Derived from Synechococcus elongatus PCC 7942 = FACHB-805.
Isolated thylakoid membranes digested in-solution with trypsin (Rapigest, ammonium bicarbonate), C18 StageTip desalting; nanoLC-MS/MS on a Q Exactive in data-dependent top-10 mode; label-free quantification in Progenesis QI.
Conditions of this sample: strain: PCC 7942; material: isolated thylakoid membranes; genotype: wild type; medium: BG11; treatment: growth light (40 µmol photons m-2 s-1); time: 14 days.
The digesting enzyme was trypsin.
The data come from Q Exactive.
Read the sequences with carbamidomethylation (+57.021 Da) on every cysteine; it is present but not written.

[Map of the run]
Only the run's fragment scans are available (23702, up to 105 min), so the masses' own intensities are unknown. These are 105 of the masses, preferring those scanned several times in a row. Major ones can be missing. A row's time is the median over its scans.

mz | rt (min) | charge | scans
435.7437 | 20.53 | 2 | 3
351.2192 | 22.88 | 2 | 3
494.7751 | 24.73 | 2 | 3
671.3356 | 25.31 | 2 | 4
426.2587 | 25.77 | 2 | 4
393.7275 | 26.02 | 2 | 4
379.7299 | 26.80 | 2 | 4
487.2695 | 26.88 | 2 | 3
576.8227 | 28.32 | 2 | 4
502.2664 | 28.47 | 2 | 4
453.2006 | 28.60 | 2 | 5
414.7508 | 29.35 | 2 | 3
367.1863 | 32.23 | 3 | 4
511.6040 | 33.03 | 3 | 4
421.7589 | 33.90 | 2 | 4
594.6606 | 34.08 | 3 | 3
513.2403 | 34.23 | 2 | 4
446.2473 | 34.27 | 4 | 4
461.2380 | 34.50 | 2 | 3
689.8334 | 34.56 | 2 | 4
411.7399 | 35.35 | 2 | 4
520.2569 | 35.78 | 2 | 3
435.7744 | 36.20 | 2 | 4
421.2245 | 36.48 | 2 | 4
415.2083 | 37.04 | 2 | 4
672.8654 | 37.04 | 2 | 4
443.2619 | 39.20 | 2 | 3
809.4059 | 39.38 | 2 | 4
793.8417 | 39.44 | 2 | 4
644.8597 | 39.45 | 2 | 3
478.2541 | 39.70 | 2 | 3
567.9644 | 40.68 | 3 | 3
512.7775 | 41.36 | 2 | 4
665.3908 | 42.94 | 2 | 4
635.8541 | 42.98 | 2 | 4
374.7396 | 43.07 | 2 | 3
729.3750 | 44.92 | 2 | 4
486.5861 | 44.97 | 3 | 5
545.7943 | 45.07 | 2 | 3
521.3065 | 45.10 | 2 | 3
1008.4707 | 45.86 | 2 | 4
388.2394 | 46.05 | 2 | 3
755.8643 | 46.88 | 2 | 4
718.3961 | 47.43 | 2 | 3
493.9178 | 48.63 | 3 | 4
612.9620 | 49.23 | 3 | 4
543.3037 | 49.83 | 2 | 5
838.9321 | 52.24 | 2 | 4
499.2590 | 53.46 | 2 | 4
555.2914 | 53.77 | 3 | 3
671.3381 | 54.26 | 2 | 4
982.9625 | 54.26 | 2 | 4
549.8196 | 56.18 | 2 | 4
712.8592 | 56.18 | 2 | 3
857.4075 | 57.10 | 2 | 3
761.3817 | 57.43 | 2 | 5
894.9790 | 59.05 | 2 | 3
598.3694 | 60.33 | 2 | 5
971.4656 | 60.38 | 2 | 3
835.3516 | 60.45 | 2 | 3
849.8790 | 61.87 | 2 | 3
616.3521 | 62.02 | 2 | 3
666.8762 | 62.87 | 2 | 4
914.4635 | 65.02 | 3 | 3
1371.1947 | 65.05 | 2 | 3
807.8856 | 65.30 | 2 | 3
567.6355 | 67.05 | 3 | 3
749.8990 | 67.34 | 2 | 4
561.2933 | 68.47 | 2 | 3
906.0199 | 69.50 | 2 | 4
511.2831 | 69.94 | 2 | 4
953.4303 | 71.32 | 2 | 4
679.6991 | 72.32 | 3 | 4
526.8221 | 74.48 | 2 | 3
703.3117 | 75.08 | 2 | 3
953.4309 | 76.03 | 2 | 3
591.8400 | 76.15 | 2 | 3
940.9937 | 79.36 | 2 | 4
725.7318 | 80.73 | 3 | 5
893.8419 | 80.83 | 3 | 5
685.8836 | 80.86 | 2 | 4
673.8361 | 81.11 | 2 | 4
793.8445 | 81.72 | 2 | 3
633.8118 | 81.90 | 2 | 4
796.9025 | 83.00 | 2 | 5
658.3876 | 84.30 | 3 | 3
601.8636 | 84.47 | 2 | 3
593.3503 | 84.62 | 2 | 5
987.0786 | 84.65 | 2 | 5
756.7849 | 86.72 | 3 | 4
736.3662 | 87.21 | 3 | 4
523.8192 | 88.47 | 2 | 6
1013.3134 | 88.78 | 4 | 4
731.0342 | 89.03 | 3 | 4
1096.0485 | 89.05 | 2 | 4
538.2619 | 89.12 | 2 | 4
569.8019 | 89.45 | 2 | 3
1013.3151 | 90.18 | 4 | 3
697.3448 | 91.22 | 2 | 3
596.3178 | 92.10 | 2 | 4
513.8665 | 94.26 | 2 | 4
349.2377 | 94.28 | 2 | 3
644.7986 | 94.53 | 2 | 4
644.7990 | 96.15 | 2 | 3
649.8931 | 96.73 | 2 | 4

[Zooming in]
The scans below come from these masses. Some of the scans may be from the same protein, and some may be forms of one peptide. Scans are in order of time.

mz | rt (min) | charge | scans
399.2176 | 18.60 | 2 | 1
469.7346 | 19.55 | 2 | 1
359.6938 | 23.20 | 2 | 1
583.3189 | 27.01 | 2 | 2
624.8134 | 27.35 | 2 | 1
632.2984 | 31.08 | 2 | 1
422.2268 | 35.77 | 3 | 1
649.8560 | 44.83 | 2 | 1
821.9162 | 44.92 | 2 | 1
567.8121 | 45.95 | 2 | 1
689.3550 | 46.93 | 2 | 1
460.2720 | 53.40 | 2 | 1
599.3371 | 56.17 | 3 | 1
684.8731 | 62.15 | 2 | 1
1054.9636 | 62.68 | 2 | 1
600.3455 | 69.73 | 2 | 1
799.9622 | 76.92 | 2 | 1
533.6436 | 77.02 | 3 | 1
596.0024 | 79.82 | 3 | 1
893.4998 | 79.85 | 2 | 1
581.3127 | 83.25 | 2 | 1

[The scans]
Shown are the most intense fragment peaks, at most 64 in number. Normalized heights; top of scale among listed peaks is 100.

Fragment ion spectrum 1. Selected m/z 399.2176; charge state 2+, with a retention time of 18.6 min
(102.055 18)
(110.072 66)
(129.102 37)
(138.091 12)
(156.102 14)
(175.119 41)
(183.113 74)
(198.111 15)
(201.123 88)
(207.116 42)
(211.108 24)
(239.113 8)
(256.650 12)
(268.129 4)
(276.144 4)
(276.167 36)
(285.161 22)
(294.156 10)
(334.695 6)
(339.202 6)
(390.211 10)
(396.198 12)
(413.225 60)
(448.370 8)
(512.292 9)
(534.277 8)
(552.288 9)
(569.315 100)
Proposed peptide: EVGVHTR (prob. 98%)
Ion assignments: {"102.055": "a(1)", "110.072": "H immonium", "175.119": "y(1)", "201.123": "a(2)", "211.108": "b(2)-18", "239.113": "int(HT)", "256.650": "y(4)(2+)", "268.129": "b(3)-18", "276.167": "y(2)", "285.161": "y(5)(2+)", "294.156": "int(GVH)", "334.695": "y(6)(2+)", "390.211": "p-18(2+)", "396.198": "y(3)-17", "413.225": "y(3)", "512.292": "y(4)", "552.288": "y(5)-17", "569.315": "y(5)"}

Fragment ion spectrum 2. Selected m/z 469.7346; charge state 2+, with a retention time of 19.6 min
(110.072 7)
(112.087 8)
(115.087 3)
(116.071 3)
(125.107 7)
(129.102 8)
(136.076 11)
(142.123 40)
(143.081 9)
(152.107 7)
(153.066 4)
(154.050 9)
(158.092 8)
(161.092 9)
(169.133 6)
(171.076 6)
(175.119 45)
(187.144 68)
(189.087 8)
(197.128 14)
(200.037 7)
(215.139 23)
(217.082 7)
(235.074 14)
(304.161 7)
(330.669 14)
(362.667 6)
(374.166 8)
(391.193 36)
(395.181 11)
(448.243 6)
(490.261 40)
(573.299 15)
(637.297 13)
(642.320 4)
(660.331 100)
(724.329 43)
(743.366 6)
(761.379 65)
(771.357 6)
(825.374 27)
Proposed peptide: ITSM[+15.9949]VSER (prob. 99%)
Ion assignments: {"112.087": "R-17 immonium", "158.092": "y(1)-17", "161.092": "int(TS-28)", "171.076": "int(TS-18)", "175.119": "y(1)", "187.144": "a(2)", "189.087": "int(TS)", "197.128": "b(2)-18", "215.139": "b(2)", "217.082": "int(SE)", "235.074": "int(SM[+15.9949])", "304.161": "y(2)", "330.669": "y(6)-64(2+)", "362.667": "y(6)(2+)", "374.166": "y(3)-17", "391.193": "y(3)", "490.261": "y(4)", "573.299": "y(5)-64", "637.297": "y(5)", "660.331": "y(6)-64", "724.329": "y(6)", "761.379": "y(7)-64", "825.374": "y(7)"}

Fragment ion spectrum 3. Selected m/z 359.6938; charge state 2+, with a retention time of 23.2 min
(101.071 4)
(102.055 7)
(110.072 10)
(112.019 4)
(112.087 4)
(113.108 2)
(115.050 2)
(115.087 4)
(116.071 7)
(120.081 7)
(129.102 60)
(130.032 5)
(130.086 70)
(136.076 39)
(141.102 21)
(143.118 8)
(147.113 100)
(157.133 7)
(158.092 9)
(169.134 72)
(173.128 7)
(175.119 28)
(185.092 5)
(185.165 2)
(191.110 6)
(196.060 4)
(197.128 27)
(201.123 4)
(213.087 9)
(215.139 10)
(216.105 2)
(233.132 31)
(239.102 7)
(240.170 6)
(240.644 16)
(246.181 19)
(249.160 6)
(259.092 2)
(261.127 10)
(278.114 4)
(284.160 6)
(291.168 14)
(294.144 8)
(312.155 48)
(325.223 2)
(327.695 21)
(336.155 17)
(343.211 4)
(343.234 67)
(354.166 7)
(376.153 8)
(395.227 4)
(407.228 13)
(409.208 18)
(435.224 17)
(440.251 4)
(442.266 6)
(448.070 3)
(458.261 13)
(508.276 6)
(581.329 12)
Proposed peptide: unknown

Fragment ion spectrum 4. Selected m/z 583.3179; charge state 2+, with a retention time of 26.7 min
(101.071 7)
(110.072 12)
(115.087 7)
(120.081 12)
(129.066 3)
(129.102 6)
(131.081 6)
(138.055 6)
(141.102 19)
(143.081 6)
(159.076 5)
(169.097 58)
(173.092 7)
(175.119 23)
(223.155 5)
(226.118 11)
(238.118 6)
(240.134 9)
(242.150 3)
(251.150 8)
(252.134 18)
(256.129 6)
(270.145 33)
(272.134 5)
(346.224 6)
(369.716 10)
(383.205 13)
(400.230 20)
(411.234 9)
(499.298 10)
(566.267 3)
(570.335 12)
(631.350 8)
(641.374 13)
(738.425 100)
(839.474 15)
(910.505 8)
Proposed peptide: ASPATPAAVPQR (prob. 99%)
Ion assignments: {"101.071": "Q immonium", "115.087": "int(AA-28)", "131.081": "a(2)", "141.102": "int(PA-28)", "143.081": "int(AA)", "159.076": "b(2)", "169.097": "int(PA)", "173.092": "int(AT)", "175.119": "y(1)", "226.118": "int(PQ)", "238.118": "b(3)-18", "240.134": "int(PAA)", "242.150": "int(AAV)", "252.134": "int(PAT-18)", "256.129": "b(3)", "270.145": "int(PAT)", "369.716": "y(7)(2+)", "383.205": "y(3)-17", "400.230": "y(3)", "411.234": "y(8)-18(2+)", "499.298": "y(4)", "570.335": "y(5)", "641.374": "y(6)", "738.425": "y(7)", "839.474": "y(8)", "910.505": "y(9)"}

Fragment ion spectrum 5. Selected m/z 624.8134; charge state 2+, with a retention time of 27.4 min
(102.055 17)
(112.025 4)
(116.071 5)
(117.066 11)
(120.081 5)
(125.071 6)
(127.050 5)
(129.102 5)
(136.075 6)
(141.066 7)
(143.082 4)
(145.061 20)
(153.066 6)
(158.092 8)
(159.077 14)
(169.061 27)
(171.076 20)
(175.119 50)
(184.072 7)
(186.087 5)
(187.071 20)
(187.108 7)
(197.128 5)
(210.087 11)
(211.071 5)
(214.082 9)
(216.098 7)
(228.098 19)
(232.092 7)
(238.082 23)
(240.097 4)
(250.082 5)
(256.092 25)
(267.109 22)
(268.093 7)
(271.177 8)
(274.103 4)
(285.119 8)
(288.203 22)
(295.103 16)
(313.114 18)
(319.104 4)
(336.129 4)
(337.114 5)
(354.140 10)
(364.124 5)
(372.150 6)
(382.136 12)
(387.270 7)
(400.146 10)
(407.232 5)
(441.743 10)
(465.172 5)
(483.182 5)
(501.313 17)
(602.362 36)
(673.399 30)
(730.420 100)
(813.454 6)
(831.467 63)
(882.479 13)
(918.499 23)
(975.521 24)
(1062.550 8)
Proposed peptide: EGSGSTGATNVLR (prob. 99%)
Ion assignments: {"102.055": "a(1)", "117.066": "int(GS-28)", "127.050": "int(GS-18)", "145.061": "int(GS)", "158.092": "y(1)-17", "159.077": "a(2)", "169.061": "b(2)-18", "175.119": "y(1)", "187.071": "b(2)", "214.082": "int(SGS-18)", "216.098": "int(TN)", "232.092": "int(SGS)", "256.092": "b(3)-18", "271.177": "y(2)-17", "274.103": "b(3)", "288.203": "y(2)", "313.114": "b(4)-18", "387.270": "y(3)", "400.146": "b(5)-18", "407.232": "y(8)-18(2+)", "501.313": "y(4)", "602.362": "y(5)", "673.399": "y(6)", "730.420": "y(7)", "813.454": "y(8)-18", "831.467": "y(8)", "918.499": "y(9)", "975.521": "y(10)", "1062.550": "y(11)"}

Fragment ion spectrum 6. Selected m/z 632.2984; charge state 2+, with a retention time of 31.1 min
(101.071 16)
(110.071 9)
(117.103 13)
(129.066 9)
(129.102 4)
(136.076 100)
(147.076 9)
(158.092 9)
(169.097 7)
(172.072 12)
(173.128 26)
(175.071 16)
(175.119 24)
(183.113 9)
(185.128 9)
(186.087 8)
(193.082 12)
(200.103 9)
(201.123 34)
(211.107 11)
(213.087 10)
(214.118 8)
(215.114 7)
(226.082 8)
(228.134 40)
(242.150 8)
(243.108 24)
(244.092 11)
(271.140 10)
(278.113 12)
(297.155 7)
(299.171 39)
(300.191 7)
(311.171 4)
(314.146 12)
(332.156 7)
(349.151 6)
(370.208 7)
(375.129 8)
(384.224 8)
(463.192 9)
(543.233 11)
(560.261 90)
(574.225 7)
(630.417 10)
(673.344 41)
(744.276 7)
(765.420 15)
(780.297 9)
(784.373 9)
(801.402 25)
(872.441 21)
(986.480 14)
Proposed peptide: GGYNAQLPAGCR (prob. 99%)
Ion assignments: {"101.071": "Q immonium", "129.066": "int(AG)", "136.076": "Y immonium", "158.092": "y(1)-17", "169.097": "int(PA)", "175.119": "y(1)", "186.087": "int(NA)", "200.103": "int(AQ)", "242.150": "int(QL)", "278.113": "b(3)", "314.146": "int(NAQ)", "349.151": "int(YNA)", "375.129": "b(4)-17", "463.192": "b(5)", "543.233": "y(5)-17", "560.261": "y(5)", "574.225": "b(6)-17", "673.344": "y(6)", "986.480": "y(9)"}

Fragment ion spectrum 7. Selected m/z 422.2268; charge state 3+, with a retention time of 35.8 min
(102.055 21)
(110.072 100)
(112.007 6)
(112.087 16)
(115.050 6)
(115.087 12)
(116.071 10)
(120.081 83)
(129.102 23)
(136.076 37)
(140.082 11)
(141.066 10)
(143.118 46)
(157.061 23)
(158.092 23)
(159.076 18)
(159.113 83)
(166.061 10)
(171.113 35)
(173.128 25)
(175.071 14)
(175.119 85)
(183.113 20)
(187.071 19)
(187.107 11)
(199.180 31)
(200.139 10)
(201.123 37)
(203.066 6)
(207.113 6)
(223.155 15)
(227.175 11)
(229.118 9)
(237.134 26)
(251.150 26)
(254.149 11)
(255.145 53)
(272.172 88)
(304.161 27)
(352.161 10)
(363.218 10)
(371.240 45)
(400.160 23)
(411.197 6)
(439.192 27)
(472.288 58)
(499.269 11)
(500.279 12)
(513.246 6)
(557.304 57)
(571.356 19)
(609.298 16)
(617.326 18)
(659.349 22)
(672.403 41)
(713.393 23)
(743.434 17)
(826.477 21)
Proposed peptide: SDVHLGVGEVPR (prob. 99%)
Ion assignments: {"102.055": "E immonium", "110.072": "H immonium", "112.087": "R-17 immonium", "158.092": "y(1)-17", "175.071": "a(2)", "175.119": "y(1)", "203.066": "b(2)", "255.145": "y(2)-17", "272.172": "y(2)", "352.161": "int(DVH)", "371.240": "y(3)", "411.197": "a(4)", "439.192": "b(4)", "500.279": "y(4)", "557.304": "y(5)", "609.298": "b(6)", "713.393": "y(7)", "826.477": "y(8)"}

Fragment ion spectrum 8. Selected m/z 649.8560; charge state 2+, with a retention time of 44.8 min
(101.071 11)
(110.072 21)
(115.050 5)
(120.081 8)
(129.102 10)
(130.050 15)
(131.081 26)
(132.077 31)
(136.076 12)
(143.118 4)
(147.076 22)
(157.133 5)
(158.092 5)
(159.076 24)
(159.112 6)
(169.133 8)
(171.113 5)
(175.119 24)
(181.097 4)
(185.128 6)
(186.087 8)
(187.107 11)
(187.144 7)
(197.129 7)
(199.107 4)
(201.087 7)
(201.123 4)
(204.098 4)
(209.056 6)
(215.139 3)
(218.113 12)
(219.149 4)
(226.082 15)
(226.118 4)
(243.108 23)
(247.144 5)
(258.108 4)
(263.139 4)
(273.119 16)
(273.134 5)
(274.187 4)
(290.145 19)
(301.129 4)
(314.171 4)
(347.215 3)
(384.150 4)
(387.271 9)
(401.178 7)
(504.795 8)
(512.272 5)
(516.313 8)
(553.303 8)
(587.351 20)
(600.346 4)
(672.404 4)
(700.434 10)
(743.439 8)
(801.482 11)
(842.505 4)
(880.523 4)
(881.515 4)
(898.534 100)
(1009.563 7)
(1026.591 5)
Proposed peptide: SANQPTLAEIVR (prob. 99%)
Ion assignments: {"101.071": "Q immonium", "131.081": "a(2)", "157.133": "int(LA-28)", "158.092": "y(1)-17", "159.076": "b(2)", "171.113": "int(PT-28)", "175.119": "y(1)", "181.097": "int(PT-18)", "185.128": "int(LA)", "186.087": "int(AN)", "187.144": "int(TL-28)", "197.129": "int(TL-18)", "199.107": "int(PT)", "201.087": "int(AE)", "215.139": "int(TL)", "226.118": "int(QP)", "243.108": "int(NQ)", "273.119": "b(3)", "274.187": "y(2)", "314.171": "int(LAE)", "384.150": "b(4)-17", "387.271": "y(3)", "401.178": "b(4)", "504.795": "y(9)-18(2+)", "512.272": "int(PTLAE)", "516.313": "y(4)", "587.351": "y(5)", "700.434": "y(6)", "801.482": "y(7)", "880.523": "y(8)-18", "881.515": "y(8)-17", "898.534": "y(8)", "1009.563": "y(9)-17", "1026.591": "y(9)"}

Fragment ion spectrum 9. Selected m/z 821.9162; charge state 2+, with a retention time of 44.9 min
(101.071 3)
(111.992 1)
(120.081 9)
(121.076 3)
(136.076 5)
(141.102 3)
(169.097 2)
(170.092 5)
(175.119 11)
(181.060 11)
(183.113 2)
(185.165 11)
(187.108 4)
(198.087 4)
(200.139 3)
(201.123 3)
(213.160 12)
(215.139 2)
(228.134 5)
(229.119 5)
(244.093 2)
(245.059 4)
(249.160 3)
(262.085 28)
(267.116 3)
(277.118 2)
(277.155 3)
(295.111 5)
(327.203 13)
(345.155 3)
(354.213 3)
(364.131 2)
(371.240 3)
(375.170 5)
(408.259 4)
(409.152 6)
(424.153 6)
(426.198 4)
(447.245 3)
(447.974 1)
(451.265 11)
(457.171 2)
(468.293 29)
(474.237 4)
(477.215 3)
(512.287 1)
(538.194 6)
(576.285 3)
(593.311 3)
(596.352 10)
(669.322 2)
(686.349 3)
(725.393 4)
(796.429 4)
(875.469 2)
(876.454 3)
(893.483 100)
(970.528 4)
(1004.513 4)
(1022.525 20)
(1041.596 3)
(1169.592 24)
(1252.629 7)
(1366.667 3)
Proposed peptide: VLNM[+15.9949]FEPAEQPPVR (prob. 99%)
Ion assignments: {"101.071": "Q immonium", "120.081": "F immonium", "141.102": "int(PA-28)", "169.097": "int(PA)", "175.119": "y(1)", "185.165": "a(2)", "200.139": "int(LN-28)", "213.160": "b(2)", "228.134": "int(LN)", "262.085": "int(NM[+15.9949])", "267.116": "int(M[+15.9949]F-28)", "277.118": "int(FE)", "295.111": "int(M[+15.9949]F)", "327.203": "b(3)", "354.213": "y(3)-17", "371.240": "y(3)", "375.170": "int(LNM[+15.9949])", "409.152": "int(NM[+15.9949]F)", "424.153": "int(M[+15.9949]FE)", "426.198": "int(PAEQ)", "447.245": "y(8)(2+)", "451.265": "y(4)-17", "468.293": "y(4)", "474.237": "b(4)", "538.194": "int(NM[+15.9949]FE)", "596.352": "y(5)", "686.349": "b(6)-64", "725.393": "y(6)", "796.429": "y(7)", "875.469": "y(8)-18", "876.454": "y(8)-17", "893.483": "y(8)", "1004.513": "y(9)-18", "1022.525": "y(9)", "1169.592": "y(10)", "1252.629": "y(11)-64", "1366.667": "y(12)-64"}

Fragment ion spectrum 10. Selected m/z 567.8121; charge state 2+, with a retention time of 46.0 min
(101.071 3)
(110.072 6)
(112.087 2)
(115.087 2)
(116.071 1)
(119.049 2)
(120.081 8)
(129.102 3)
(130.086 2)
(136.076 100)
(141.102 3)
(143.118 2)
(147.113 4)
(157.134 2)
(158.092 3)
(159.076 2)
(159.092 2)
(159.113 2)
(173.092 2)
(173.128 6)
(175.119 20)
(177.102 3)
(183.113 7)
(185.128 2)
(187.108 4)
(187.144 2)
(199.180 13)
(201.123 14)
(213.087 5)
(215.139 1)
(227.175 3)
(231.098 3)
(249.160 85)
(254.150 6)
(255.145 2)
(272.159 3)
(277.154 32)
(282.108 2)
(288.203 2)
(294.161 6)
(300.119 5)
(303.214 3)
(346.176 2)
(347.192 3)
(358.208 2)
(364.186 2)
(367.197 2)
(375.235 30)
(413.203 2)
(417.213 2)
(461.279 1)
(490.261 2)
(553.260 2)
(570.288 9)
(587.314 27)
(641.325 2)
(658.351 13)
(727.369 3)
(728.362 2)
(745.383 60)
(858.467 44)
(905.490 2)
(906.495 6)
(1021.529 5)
Proposed peptide: LYISAPDSLR (prob. 99%)
Ion assignments: {"112.087": "R-17 immonium", "136.076": "Y immonium", "158.092": "y(1)-17", "159.076": "int(SA)", "173.128": "int(IS-28)", "175.119": "y(1)", "183.113": "int(IS-18)", "201.123": "int(IS)", "213.087": "int(PD)", "249.160": "a(2)", "254.150": "int(ISA-18)", "272.159": "int(ISA)", "277.154": "b(2)", "282.108": "int(PDS-18)", "288.203": "y(2)", "294.161": "y(5)(2+)", "300.119": "int(PDS)", "358.208": "y(3)-17", "364.186": "y(7)-18(2+)", "375.235": "y(3)", "413.203": "int(PDSL)", "490.261": "y(4)", "570.288": "y(5)-17", "587.314": "y(5)", "641.325": "y(6)-17", "658.351": "y(6)", "727.369": "y(7)-18", "728.362": "y(7)-17", "745.383": "y(7)", "858.467": "y(8)", "1021.529": "y(9)"}

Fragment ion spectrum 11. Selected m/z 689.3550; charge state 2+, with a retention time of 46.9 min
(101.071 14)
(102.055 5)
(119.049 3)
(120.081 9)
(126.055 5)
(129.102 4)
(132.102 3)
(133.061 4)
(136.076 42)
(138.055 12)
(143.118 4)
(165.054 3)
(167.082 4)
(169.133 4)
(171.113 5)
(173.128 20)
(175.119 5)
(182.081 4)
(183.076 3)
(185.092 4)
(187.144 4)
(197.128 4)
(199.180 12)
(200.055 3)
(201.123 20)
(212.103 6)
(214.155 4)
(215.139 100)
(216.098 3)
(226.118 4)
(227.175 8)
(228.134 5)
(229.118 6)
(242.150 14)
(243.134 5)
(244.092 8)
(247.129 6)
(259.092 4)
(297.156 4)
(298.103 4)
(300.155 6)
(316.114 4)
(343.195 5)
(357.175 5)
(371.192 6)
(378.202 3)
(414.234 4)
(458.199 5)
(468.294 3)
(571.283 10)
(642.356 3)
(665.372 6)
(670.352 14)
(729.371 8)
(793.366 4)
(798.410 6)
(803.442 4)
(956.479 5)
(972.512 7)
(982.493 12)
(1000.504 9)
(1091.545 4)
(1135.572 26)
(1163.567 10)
Proposed peptide: DRGEIVQTTYPV (prob. 99%)
Ion assignments: {"101.071": "Q immonium", "102.055": "E immonium", "136.076": "Y immonium", "197.128": "y(2)-18", "215.139": "y(2)", "300.155": "int(GEI)", "378.202": "y(3)", "458.199": "b(4)", "571.283": "b(5)", "642.356": "a(6)", "670.352": "b(6)", "798.410": "b(7)", "972.512": "a(9)", "982.493": "b(9)-18", "1000.504": "b(9)", "1135.572": "a(10)", "1163.567": "b(10)"}

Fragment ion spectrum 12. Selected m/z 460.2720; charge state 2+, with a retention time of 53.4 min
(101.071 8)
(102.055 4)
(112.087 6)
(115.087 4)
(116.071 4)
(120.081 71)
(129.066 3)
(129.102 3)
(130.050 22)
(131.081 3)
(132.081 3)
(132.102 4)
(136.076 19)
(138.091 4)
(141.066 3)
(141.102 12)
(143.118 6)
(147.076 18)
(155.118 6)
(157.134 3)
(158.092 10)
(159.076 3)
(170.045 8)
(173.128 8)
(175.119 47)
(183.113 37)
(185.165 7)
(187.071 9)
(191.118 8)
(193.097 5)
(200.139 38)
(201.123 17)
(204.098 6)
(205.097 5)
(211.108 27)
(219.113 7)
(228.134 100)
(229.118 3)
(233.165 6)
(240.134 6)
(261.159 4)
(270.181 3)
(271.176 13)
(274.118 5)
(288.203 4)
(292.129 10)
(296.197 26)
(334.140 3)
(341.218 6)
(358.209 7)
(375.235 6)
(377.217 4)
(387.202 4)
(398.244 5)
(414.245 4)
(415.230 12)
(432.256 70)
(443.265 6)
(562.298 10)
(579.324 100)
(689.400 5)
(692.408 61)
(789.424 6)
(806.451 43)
Proposed peptide: INIFGSLR (prob. 99%)
Ion assignments: {"112.087": "R-17 immonium", "120.081": "F immonium", "158.092": "y(1)-17", "173.128": "int(SL-28)", "175.119": "y(1)", "183.113": "int(SL-18)", "200.139": "a(2)", "201.123": "int(SL)", "205.097": "int(FG)", "211.108": "b(2)-17", "228.134": "b(2)", "233.165": "int(IF-28)", "261.159": "int(IF)", "271.176": "y(2)-17", "274.118": "int(FGS-18)", "288.203": "y(2)", "292.129": "int(FGS)", "341.218": "b(3)", "358.209": "y(3)-17", "375.235": "y(3)", "414.245": "y(4)-18", "415.230": "y(4)-17", "432.256": "y(4)", "562.298": "y(5)-17", "579.324": "y(5)", "692.408": "y(6)", "789.424": "y(7)-17", "806.451": "y(7)"}

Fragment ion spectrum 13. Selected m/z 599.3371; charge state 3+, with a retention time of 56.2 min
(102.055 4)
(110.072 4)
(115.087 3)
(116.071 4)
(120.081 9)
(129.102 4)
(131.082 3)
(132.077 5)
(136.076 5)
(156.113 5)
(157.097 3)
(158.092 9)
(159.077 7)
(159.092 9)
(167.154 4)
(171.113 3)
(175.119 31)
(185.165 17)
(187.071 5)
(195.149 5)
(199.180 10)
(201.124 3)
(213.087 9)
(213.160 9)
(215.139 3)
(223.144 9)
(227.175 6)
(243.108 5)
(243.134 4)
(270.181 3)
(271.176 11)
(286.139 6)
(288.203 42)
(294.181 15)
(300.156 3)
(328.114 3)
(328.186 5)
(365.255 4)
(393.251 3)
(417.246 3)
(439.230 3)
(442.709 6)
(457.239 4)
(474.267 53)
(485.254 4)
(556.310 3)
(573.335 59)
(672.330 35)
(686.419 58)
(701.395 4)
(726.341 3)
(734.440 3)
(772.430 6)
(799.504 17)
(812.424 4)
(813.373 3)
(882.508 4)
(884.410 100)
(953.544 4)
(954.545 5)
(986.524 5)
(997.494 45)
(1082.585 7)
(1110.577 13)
Proposed peptide: ASLREDPDIILVGELR (prob. 99%)
Ion assignments: {"102.055": "E immonium", "129.102": "int(VG-28)", "131.082": "a(2)", "157.097": "int(VG)", "158.092": "y(1)-17", "159.077": "b(2)", "175.119": "y(1)", "185.165": "int(LV-28)", "187.071": "int(GE)", "199.180": "int(II-28)", "201.124": "int(SL)", "213.087": "int(DP)", "213.160": "int(LV)", "215.139": "int(EL-28)", "227.175": "int(II)", "243.134": "int(EL)", "270.181": "int(LVG)", "271.176": "y(2)-17", "286.139": "int(VGE)", "288.203": "y(2)", "300.156": "int(GEL)", "328.114": "int(DPD)", "417.246": "y(3)", "442.709": "b(8)(2+)", "457.239": "y(4)-17", "474.267": "y(4)", "556.310": "y(5)-17", "573.335": "y(5)", "672.330": "b(6)", "686.419": "y(6)", "799.504": "y(7)", "884.410": "b(8)", "997.494": "b(9)", "1082.585": "a(10)", "1110.577": "b(10)"}

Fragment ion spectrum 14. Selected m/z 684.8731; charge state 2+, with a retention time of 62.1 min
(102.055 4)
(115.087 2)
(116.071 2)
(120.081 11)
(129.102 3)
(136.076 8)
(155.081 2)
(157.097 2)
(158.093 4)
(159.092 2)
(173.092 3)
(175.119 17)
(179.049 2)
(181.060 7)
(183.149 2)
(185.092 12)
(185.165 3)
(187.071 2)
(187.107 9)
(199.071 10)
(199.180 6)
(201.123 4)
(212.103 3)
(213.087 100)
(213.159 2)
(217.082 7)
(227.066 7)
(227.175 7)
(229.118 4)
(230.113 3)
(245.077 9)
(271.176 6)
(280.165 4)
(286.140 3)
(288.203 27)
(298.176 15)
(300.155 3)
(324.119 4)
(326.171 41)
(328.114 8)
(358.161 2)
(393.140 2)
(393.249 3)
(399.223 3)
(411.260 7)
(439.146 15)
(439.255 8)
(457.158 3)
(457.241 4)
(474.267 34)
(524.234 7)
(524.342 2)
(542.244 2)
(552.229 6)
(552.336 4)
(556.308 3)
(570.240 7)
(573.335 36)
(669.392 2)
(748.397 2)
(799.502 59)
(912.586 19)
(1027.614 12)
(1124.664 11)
Against scan 13, the neutral mass is about 427.26 Da lighter. Recurring here: scan 13's y(1), y(2), y(4), y(5) and y(7). Moved by the same mass: that scan's b(6) to 245.077 (b(2) here), b(8) to 457.158 (b(4) here), b(9) to 570.240 (b(5) here).
Proposed peptide: EDPDIILVGELR (prob. 99%)
Ion assignments: {"102.055": "a(1)", "129.102": "int(VG-28)", "157.097": "int(VG)", "158.093": "y(1)-17", "175.119": "y(1)", "185.092": "int(DP-28)", "185.165": "int(LV-28)", "187.071": "int(GE)", "199.180": "int(II-28)", "201.123": "int(DI-28)", "213.087": "int(DP)", "213.159": "int(LV)", "217.082": "a(2)", "227.066": "b(2)-18", "227.175": "int(II)", "229.118": "int(DI)", "245.077": "b(2)", "271.176": "y(2)-17", "286.140": "int(VGE)", "288.203": "y(2)", "300.155": "int(GEL)", "324.119": "b(3)-18", "326.171": "int(PDI)", "328.114": "int(DPD)", "399.223": "int(LVGE)", "439.146": "b(4)-18", "439.255": "int(PDII)", "457.158": "b(4)", "457.241": "y(4)-17", "474.267": "y(4)", "542.244": "a(5)", "552.229": "b(5)-18", "552.336": "int(PDIIL)", "556.308": "y(5)-17", "570.240": "b(5)", "573.335": "y(5)", "669.392": "y(6)-17", "799.502": "y(7)", "912.586": "y(8)", "1027.614": "y(9)", "1124.664": "y(10)"}

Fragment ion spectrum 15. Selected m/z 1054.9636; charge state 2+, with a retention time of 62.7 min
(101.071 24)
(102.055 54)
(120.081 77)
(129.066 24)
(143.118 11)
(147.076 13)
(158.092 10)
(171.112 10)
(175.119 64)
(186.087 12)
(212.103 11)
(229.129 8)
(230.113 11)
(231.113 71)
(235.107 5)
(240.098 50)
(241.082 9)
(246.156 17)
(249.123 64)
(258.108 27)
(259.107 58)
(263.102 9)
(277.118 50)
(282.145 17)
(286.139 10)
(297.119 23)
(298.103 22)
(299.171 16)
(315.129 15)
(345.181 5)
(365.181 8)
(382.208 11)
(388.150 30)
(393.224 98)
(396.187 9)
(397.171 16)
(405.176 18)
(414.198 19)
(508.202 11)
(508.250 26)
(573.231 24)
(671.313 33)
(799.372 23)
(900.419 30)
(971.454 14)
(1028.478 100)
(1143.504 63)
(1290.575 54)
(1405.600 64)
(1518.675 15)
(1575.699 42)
Proposed peptide: EFEQGLDFDGATQYDFAR (prob. 99%)
Ion assignments: {"101.071": "Q immonium", "102.055": "a(1)", "120.081": "F immonium", "129.066": "int(GA)", "143.118": "int(GL-28)", "158.092": "y(1)-17", "171.112": "int(GL)", "175.119": "y(1)", "186.087": "int(QG)", "212.103": "int(TQ-18)", "229.129": "y(2)-17", "230.113": "int(TQ)", "235.107": "int(DF-28)", "240.098": "int(EQ-18)", "246.156": "y(2)", "249.123": "a(2)", "258.108": "int(EQ)", "259.107": "b(2)-18", "263.102": "int(DF)", "277.118": "b(2)", "286.139": "int(GLD)", "297.119": "int(EQG-18)", "299.171": "int(QGL)", "315.129": "int(EQG)", "388.150": "b(3)-18", "393.224": "y(3)", "405.176": "int(FEQ)", "414.198": "int(QGLD)", "508.202": "int(TQYD)", "508.250": "y(4)", "573.231": "b(5)-18", "671.313": "y(5)", "799.372": "y(6)", "900.419": "y(7)", "971.454": "y(8)", "1028.478": "y(9)", "1143.504": "y(10)", "1290.575": "y(11)", "1405.600": "y(12)", "1518.675": "y(13)", "1575.699": "y(14)"}

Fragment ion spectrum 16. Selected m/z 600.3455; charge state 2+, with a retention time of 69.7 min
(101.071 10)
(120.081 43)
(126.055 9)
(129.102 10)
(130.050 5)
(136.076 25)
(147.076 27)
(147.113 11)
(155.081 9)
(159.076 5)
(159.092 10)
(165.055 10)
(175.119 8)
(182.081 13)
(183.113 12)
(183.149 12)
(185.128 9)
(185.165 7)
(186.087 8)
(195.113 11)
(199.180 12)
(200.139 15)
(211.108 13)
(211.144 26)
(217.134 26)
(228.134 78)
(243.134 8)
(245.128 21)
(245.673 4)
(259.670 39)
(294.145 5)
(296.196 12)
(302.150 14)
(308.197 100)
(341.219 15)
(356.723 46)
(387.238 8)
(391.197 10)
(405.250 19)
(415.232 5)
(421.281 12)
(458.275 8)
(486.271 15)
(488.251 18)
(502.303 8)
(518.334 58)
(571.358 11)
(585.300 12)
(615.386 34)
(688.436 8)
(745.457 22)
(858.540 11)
Proposed peptide: LPLPPPPPPFGA (prob. 98%)
Ion assignments: {"120.081": "F immonium", "147.076": "y(2)", "183.149": "a(2)", "211.144": "b(2)", "294.145": "y(3)", "302.150": "int(PFG)", "308.197": "int(PLP)", "391.197": "y(4)", "405.250": "int(PLPP)", "421.281": "b(4)", "486.271": "int(PPPPP)", "488.251": "y(5)", "502.303": "int(PLPPP)", "518.334": "b(5)", "585.300": "y(6)", "615.386": "b(6)"}

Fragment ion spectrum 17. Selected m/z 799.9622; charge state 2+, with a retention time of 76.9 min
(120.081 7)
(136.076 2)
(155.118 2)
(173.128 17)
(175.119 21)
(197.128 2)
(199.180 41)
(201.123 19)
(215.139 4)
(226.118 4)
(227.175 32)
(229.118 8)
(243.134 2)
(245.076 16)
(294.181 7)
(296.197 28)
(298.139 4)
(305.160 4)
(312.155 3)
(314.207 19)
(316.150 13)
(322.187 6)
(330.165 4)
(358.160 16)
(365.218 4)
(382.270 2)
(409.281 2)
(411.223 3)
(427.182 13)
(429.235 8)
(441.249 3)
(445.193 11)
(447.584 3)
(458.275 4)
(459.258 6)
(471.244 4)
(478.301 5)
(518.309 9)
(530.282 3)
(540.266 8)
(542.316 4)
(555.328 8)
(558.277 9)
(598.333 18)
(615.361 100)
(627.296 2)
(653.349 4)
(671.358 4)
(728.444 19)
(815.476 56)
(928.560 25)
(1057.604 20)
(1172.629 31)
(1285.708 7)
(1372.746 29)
Proposed peptide: ILSLDELSLPPVFR (prob. 99%)
Ion assignments: {"120.081": "F immonium", "173.128": "int(LS-28)", "175.119": "y(1)", "197.128": "int(PV)", "199.180": "a(2)", "201.123": "int(LS)", "215.139": "int(EL-28)", "227.175": "b(2)", "229.118": "int(LD)", "243.134": "int(EL)", "245.076": "int(DE)", "294.181": "int(PPV)", "296.197": "b(3)-18", "298.139": "int(SLD-18)", "305.160": "y(2)-17", "312.155": "int(ELS-18)", "314.207": "b(3)", "316.150": "int(SLD)", "322.187": "y(2)", "330.165": "int(ELS)", "358.160": "int(LDE)", "409.281": "b(4)-18", "429.235": "int(LSLD)", "441.249": "int(PPVF)", "445.193": "int(SLDE)", "471.244": "int(LDEL)", "518.309": "y(4)", "542.316": "b(5)", "598.333": "y(5)-17", "615.361": "y(5)", "653.349": "b(6)-18", "671.358": "b(6)", "728.444": "y(6)", "815.476": "y(7)", "928.560": "y(8)", "1057.604": "y(9)", "1172.629": "y(10)", "1285.708": "y(11)", "1372.746": "y(12)"}

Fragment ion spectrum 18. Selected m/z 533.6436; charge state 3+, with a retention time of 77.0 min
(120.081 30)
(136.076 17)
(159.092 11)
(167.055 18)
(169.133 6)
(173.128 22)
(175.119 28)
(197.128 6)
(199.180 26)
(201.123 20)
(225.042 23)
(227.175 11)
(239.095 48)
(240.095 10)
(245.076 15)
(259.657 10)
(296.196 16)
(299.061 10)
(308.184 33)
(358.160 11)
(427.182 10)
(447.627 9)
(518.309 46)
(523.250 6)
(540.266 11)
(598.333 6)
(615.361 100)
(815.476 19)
The same neutral mass as scan 17, at another charge and at about the same time. Shared peaks include scan 17's b(2), y(1), y(4), y(5) and y(7).
Proposed peptide: ILSLDELSLPPVFR (prob. 90%)
Ion assignments: {"120.081": "F immonium", "169.133": "int(PV-28)", "173.128": "int(LS-28)", "175.119": "y(1)", "197.128": "int(PV)", "199.180": "a(2)", "201.123": "int(LS)", "227.175": "b(2)", "245.076": "int(DE)", "259.657": "y(4)(2+)", "296.196": "b(3)-18", "308.184": "y(5)(2+)", "358.160": "int(LDE)", "518.309": "y(4)", "598.333": "y(5)-17", "615.361": "y(5)", "815.476": "y(7)"}

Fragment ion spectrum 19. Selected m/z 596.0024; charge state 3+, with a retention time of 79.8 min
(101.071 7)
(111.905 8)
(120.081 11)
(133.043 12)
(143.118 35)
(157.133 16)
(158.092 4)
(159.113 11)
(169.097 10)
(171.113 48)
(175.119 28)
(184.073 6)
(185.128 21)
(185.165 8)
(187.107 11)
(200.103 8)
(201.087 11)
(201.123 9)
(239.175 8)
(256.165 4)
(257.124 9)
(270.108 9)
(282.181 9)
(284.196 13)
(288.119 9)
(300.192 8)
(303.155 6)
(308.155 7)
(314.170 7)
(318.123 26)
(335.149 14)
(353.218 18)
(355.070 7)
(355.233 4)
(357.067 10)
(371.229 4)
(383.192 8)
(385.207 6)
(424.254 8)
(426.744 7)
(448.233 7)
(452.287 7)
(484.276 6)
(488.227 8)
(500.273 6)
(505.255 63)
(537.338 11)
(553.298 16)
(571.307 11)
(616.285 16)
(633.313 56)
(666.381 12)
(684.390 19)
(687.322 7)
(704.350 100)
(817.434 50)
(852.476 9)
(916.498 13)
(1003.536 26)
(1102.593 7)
Proposed peptide: VALAESLVSVIAQGLCR (prob. 99%)
Ion assignments: {"101.071": "Q immonium", "133.043": "C(cam) immonium", "143.118": "a(2)", "157.133": "int(AL-28)", "158.092": "y(1)-17", "159.113": "int(VS-28)", "169.097": "int(VS-18)", "171.113": "b(2)", "175.119": "y(1)", "185.128": "int(AL)", "187.107": "int(VS)", "200.103": "int(AQ)", "201.087": "int(AE)", "201.123": "int(SL)", "256.165": "int(ALA)", "257.124": "int(AQG)", "270.108": "int(AES-18)", "282.181": "int(SLV-18)", "284.196": "b(3)", "288.119": "int(AES)", "300.192": "int(SLV)", "314.170": "int(LAE)", "318.123": "y(2)-17", "335.149": "y(2)", "355.233": "b(4)", "371.229": "int(SVIA)", "385.207": "int(ALAE)", "448.233": "y(3)", "484.276": "b(5)", "488.227": "y(4)-17", "505.255": "y(4)", "553.298": "b(6)-18", "571.307": "b(6)", "616.285": "y(5)-17", "633.313": "y(5)", "666.381": "b(7)-18", "684.390": "b(7)", "687.322": "y(6)-17", "704.350": "y(6)", "817.434": "y(7)", "852.476": "b(9)-18", "916.498": "y(8)", "1003.536": "y(9)", "1102.593": "y(10)"}

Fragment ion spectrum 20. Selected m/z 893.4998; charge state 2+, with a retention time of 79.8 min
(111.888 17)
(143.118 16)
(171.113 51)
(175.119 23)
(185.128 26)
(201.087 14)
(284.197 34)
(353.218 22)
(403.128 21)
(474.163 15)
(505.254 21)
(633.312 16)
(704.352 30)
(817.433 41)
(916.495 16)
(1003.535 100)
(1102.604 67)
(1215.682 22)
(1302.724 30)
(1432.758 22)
The same neutral mass as scan 19, in a different charge state and at about the same time. The peaks in common include scan 19's y(1), y(4), y(5), y(6), y(7), y(8), y(9) and y(10).
Proposed peptide: VALAESLVSVIAQGLCR (prob. 99%)
Ion assignments: {"143.118": "a(2)", "171.113": "b(2)", "175.119": "y(1)", "185.128": "int(AL)", "201.087": "int(AE)", "284.197": "b(3)", "505.254": "y(4)", "633.312": "y(5)", "704.352": "y(6)", "817.433": "y(7)", "916.495": "y(8)", "1003.535": "y(9)", "1102.604": "y(10)", "1215.682": "y(11)", "1302.724": "y(12)"}

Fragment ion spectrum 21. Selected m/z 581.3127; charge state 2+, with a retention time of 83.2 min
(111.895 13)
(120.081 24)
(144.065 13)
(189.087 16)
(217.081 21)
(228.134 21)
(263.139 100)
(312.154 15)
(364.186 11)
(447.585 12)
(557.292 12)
Proposed peptide: DTLNLLQTPF (prob. 90%)
Ion assignments: {"120.081": "F immonium", "189.087": "a(2)", "217.081": "b(2)", "228.134": "int(LN)", "263.139": "y(2)", "312.154": "b(3)-18", "364.186": "y(3)", "557.292": "b(5)"}

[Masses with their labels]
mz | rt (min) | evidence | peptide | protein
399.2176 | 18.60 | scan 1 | EVGVHTR | Twitching motility protein (Q31KP0)
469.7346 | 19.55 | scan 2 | ITSM[+15.9949]VSER | ileS
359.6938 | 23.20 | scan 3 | unknown | -
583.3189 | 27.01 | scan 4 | ASPATPAAVPQR | Twitching motility protein (Q31KP0)
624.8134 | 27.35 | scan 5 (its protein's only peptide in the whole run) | EGSGSTGATNVLR | plsY (rests on one peptide)
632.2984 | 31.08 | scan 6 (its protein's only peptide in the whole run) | GGYNAQLPAGCR | cpcT (rests on one peptide)
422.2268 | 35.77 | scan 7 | SDVHLGVGEVPR | Twitching motility protein (Q31KP0)
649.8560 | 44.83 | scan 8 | SANQPTLAEIVR | Twitching motility protein (Q31KP0)
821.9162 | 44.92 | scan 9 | VLNM[+15.9949]FEPAEQPPVR | Twitching motility protein (Q31KP0)
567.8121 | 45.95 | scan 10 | LYISAPDSLR | ileS
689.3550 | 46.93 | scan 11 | DRGEIVQTTYPV | Twitching motility protein (Q31KP0)
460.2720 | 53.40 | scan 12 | INIFGSLR | Twitching motility protein (Q31KP0)
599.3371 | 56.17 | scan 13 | ASLREDPDIILVGELR | Twitching motility protein (Q31KP0)
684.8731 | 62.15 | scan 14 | EDPDIILVGELR | Twitching motility protein (Q31KP0)
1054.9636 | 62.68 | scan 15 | EFEQGLDFDGATQYDFAR | Twitching motility protein (Q31KP0)
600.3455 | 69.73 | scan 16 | LPLPPPPPPFGA | Twitching motility protein (Q31KP0)
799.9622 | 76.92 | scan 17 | ILSLDELSLPPVFR | Twitching motility protein (Q31KP0)
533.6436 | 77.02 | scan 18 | ILSLDELSLPPVFR | Twitching motility protein (Q31KP0)
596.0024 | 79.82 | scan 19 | VALAESLVSVIAQGLCR | Twitching motility protein (Q31KP0)
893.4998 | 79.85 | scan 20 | VALAESLVSVIAQGLCR | Twitching motility protein (Q31KP0)
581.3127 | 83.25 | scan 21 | DTLNLLQTPF | ileS

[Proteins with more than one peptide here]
- Scans 1, 4, 7, 8, 9, 11, 12, 13, 14, 15, 16, 17, 18, 19 and 20: 13 peptides of Twitching motility protein (Synpcc7942_2349, Q31KP0). These scans cover residues 7-18, 31-54, 62-73, 76-87, 108-125, 128-135, 148-161, 222-228, 236-251 and 285-315 of its 397 residues.
- Scans 2, 10 and 21: 3 peptides of Isoleucine--tRNA ligase (ileS, Q5N1G1). These scans cover residues 9-18, 453-460 and 747-756 of its 954 residues.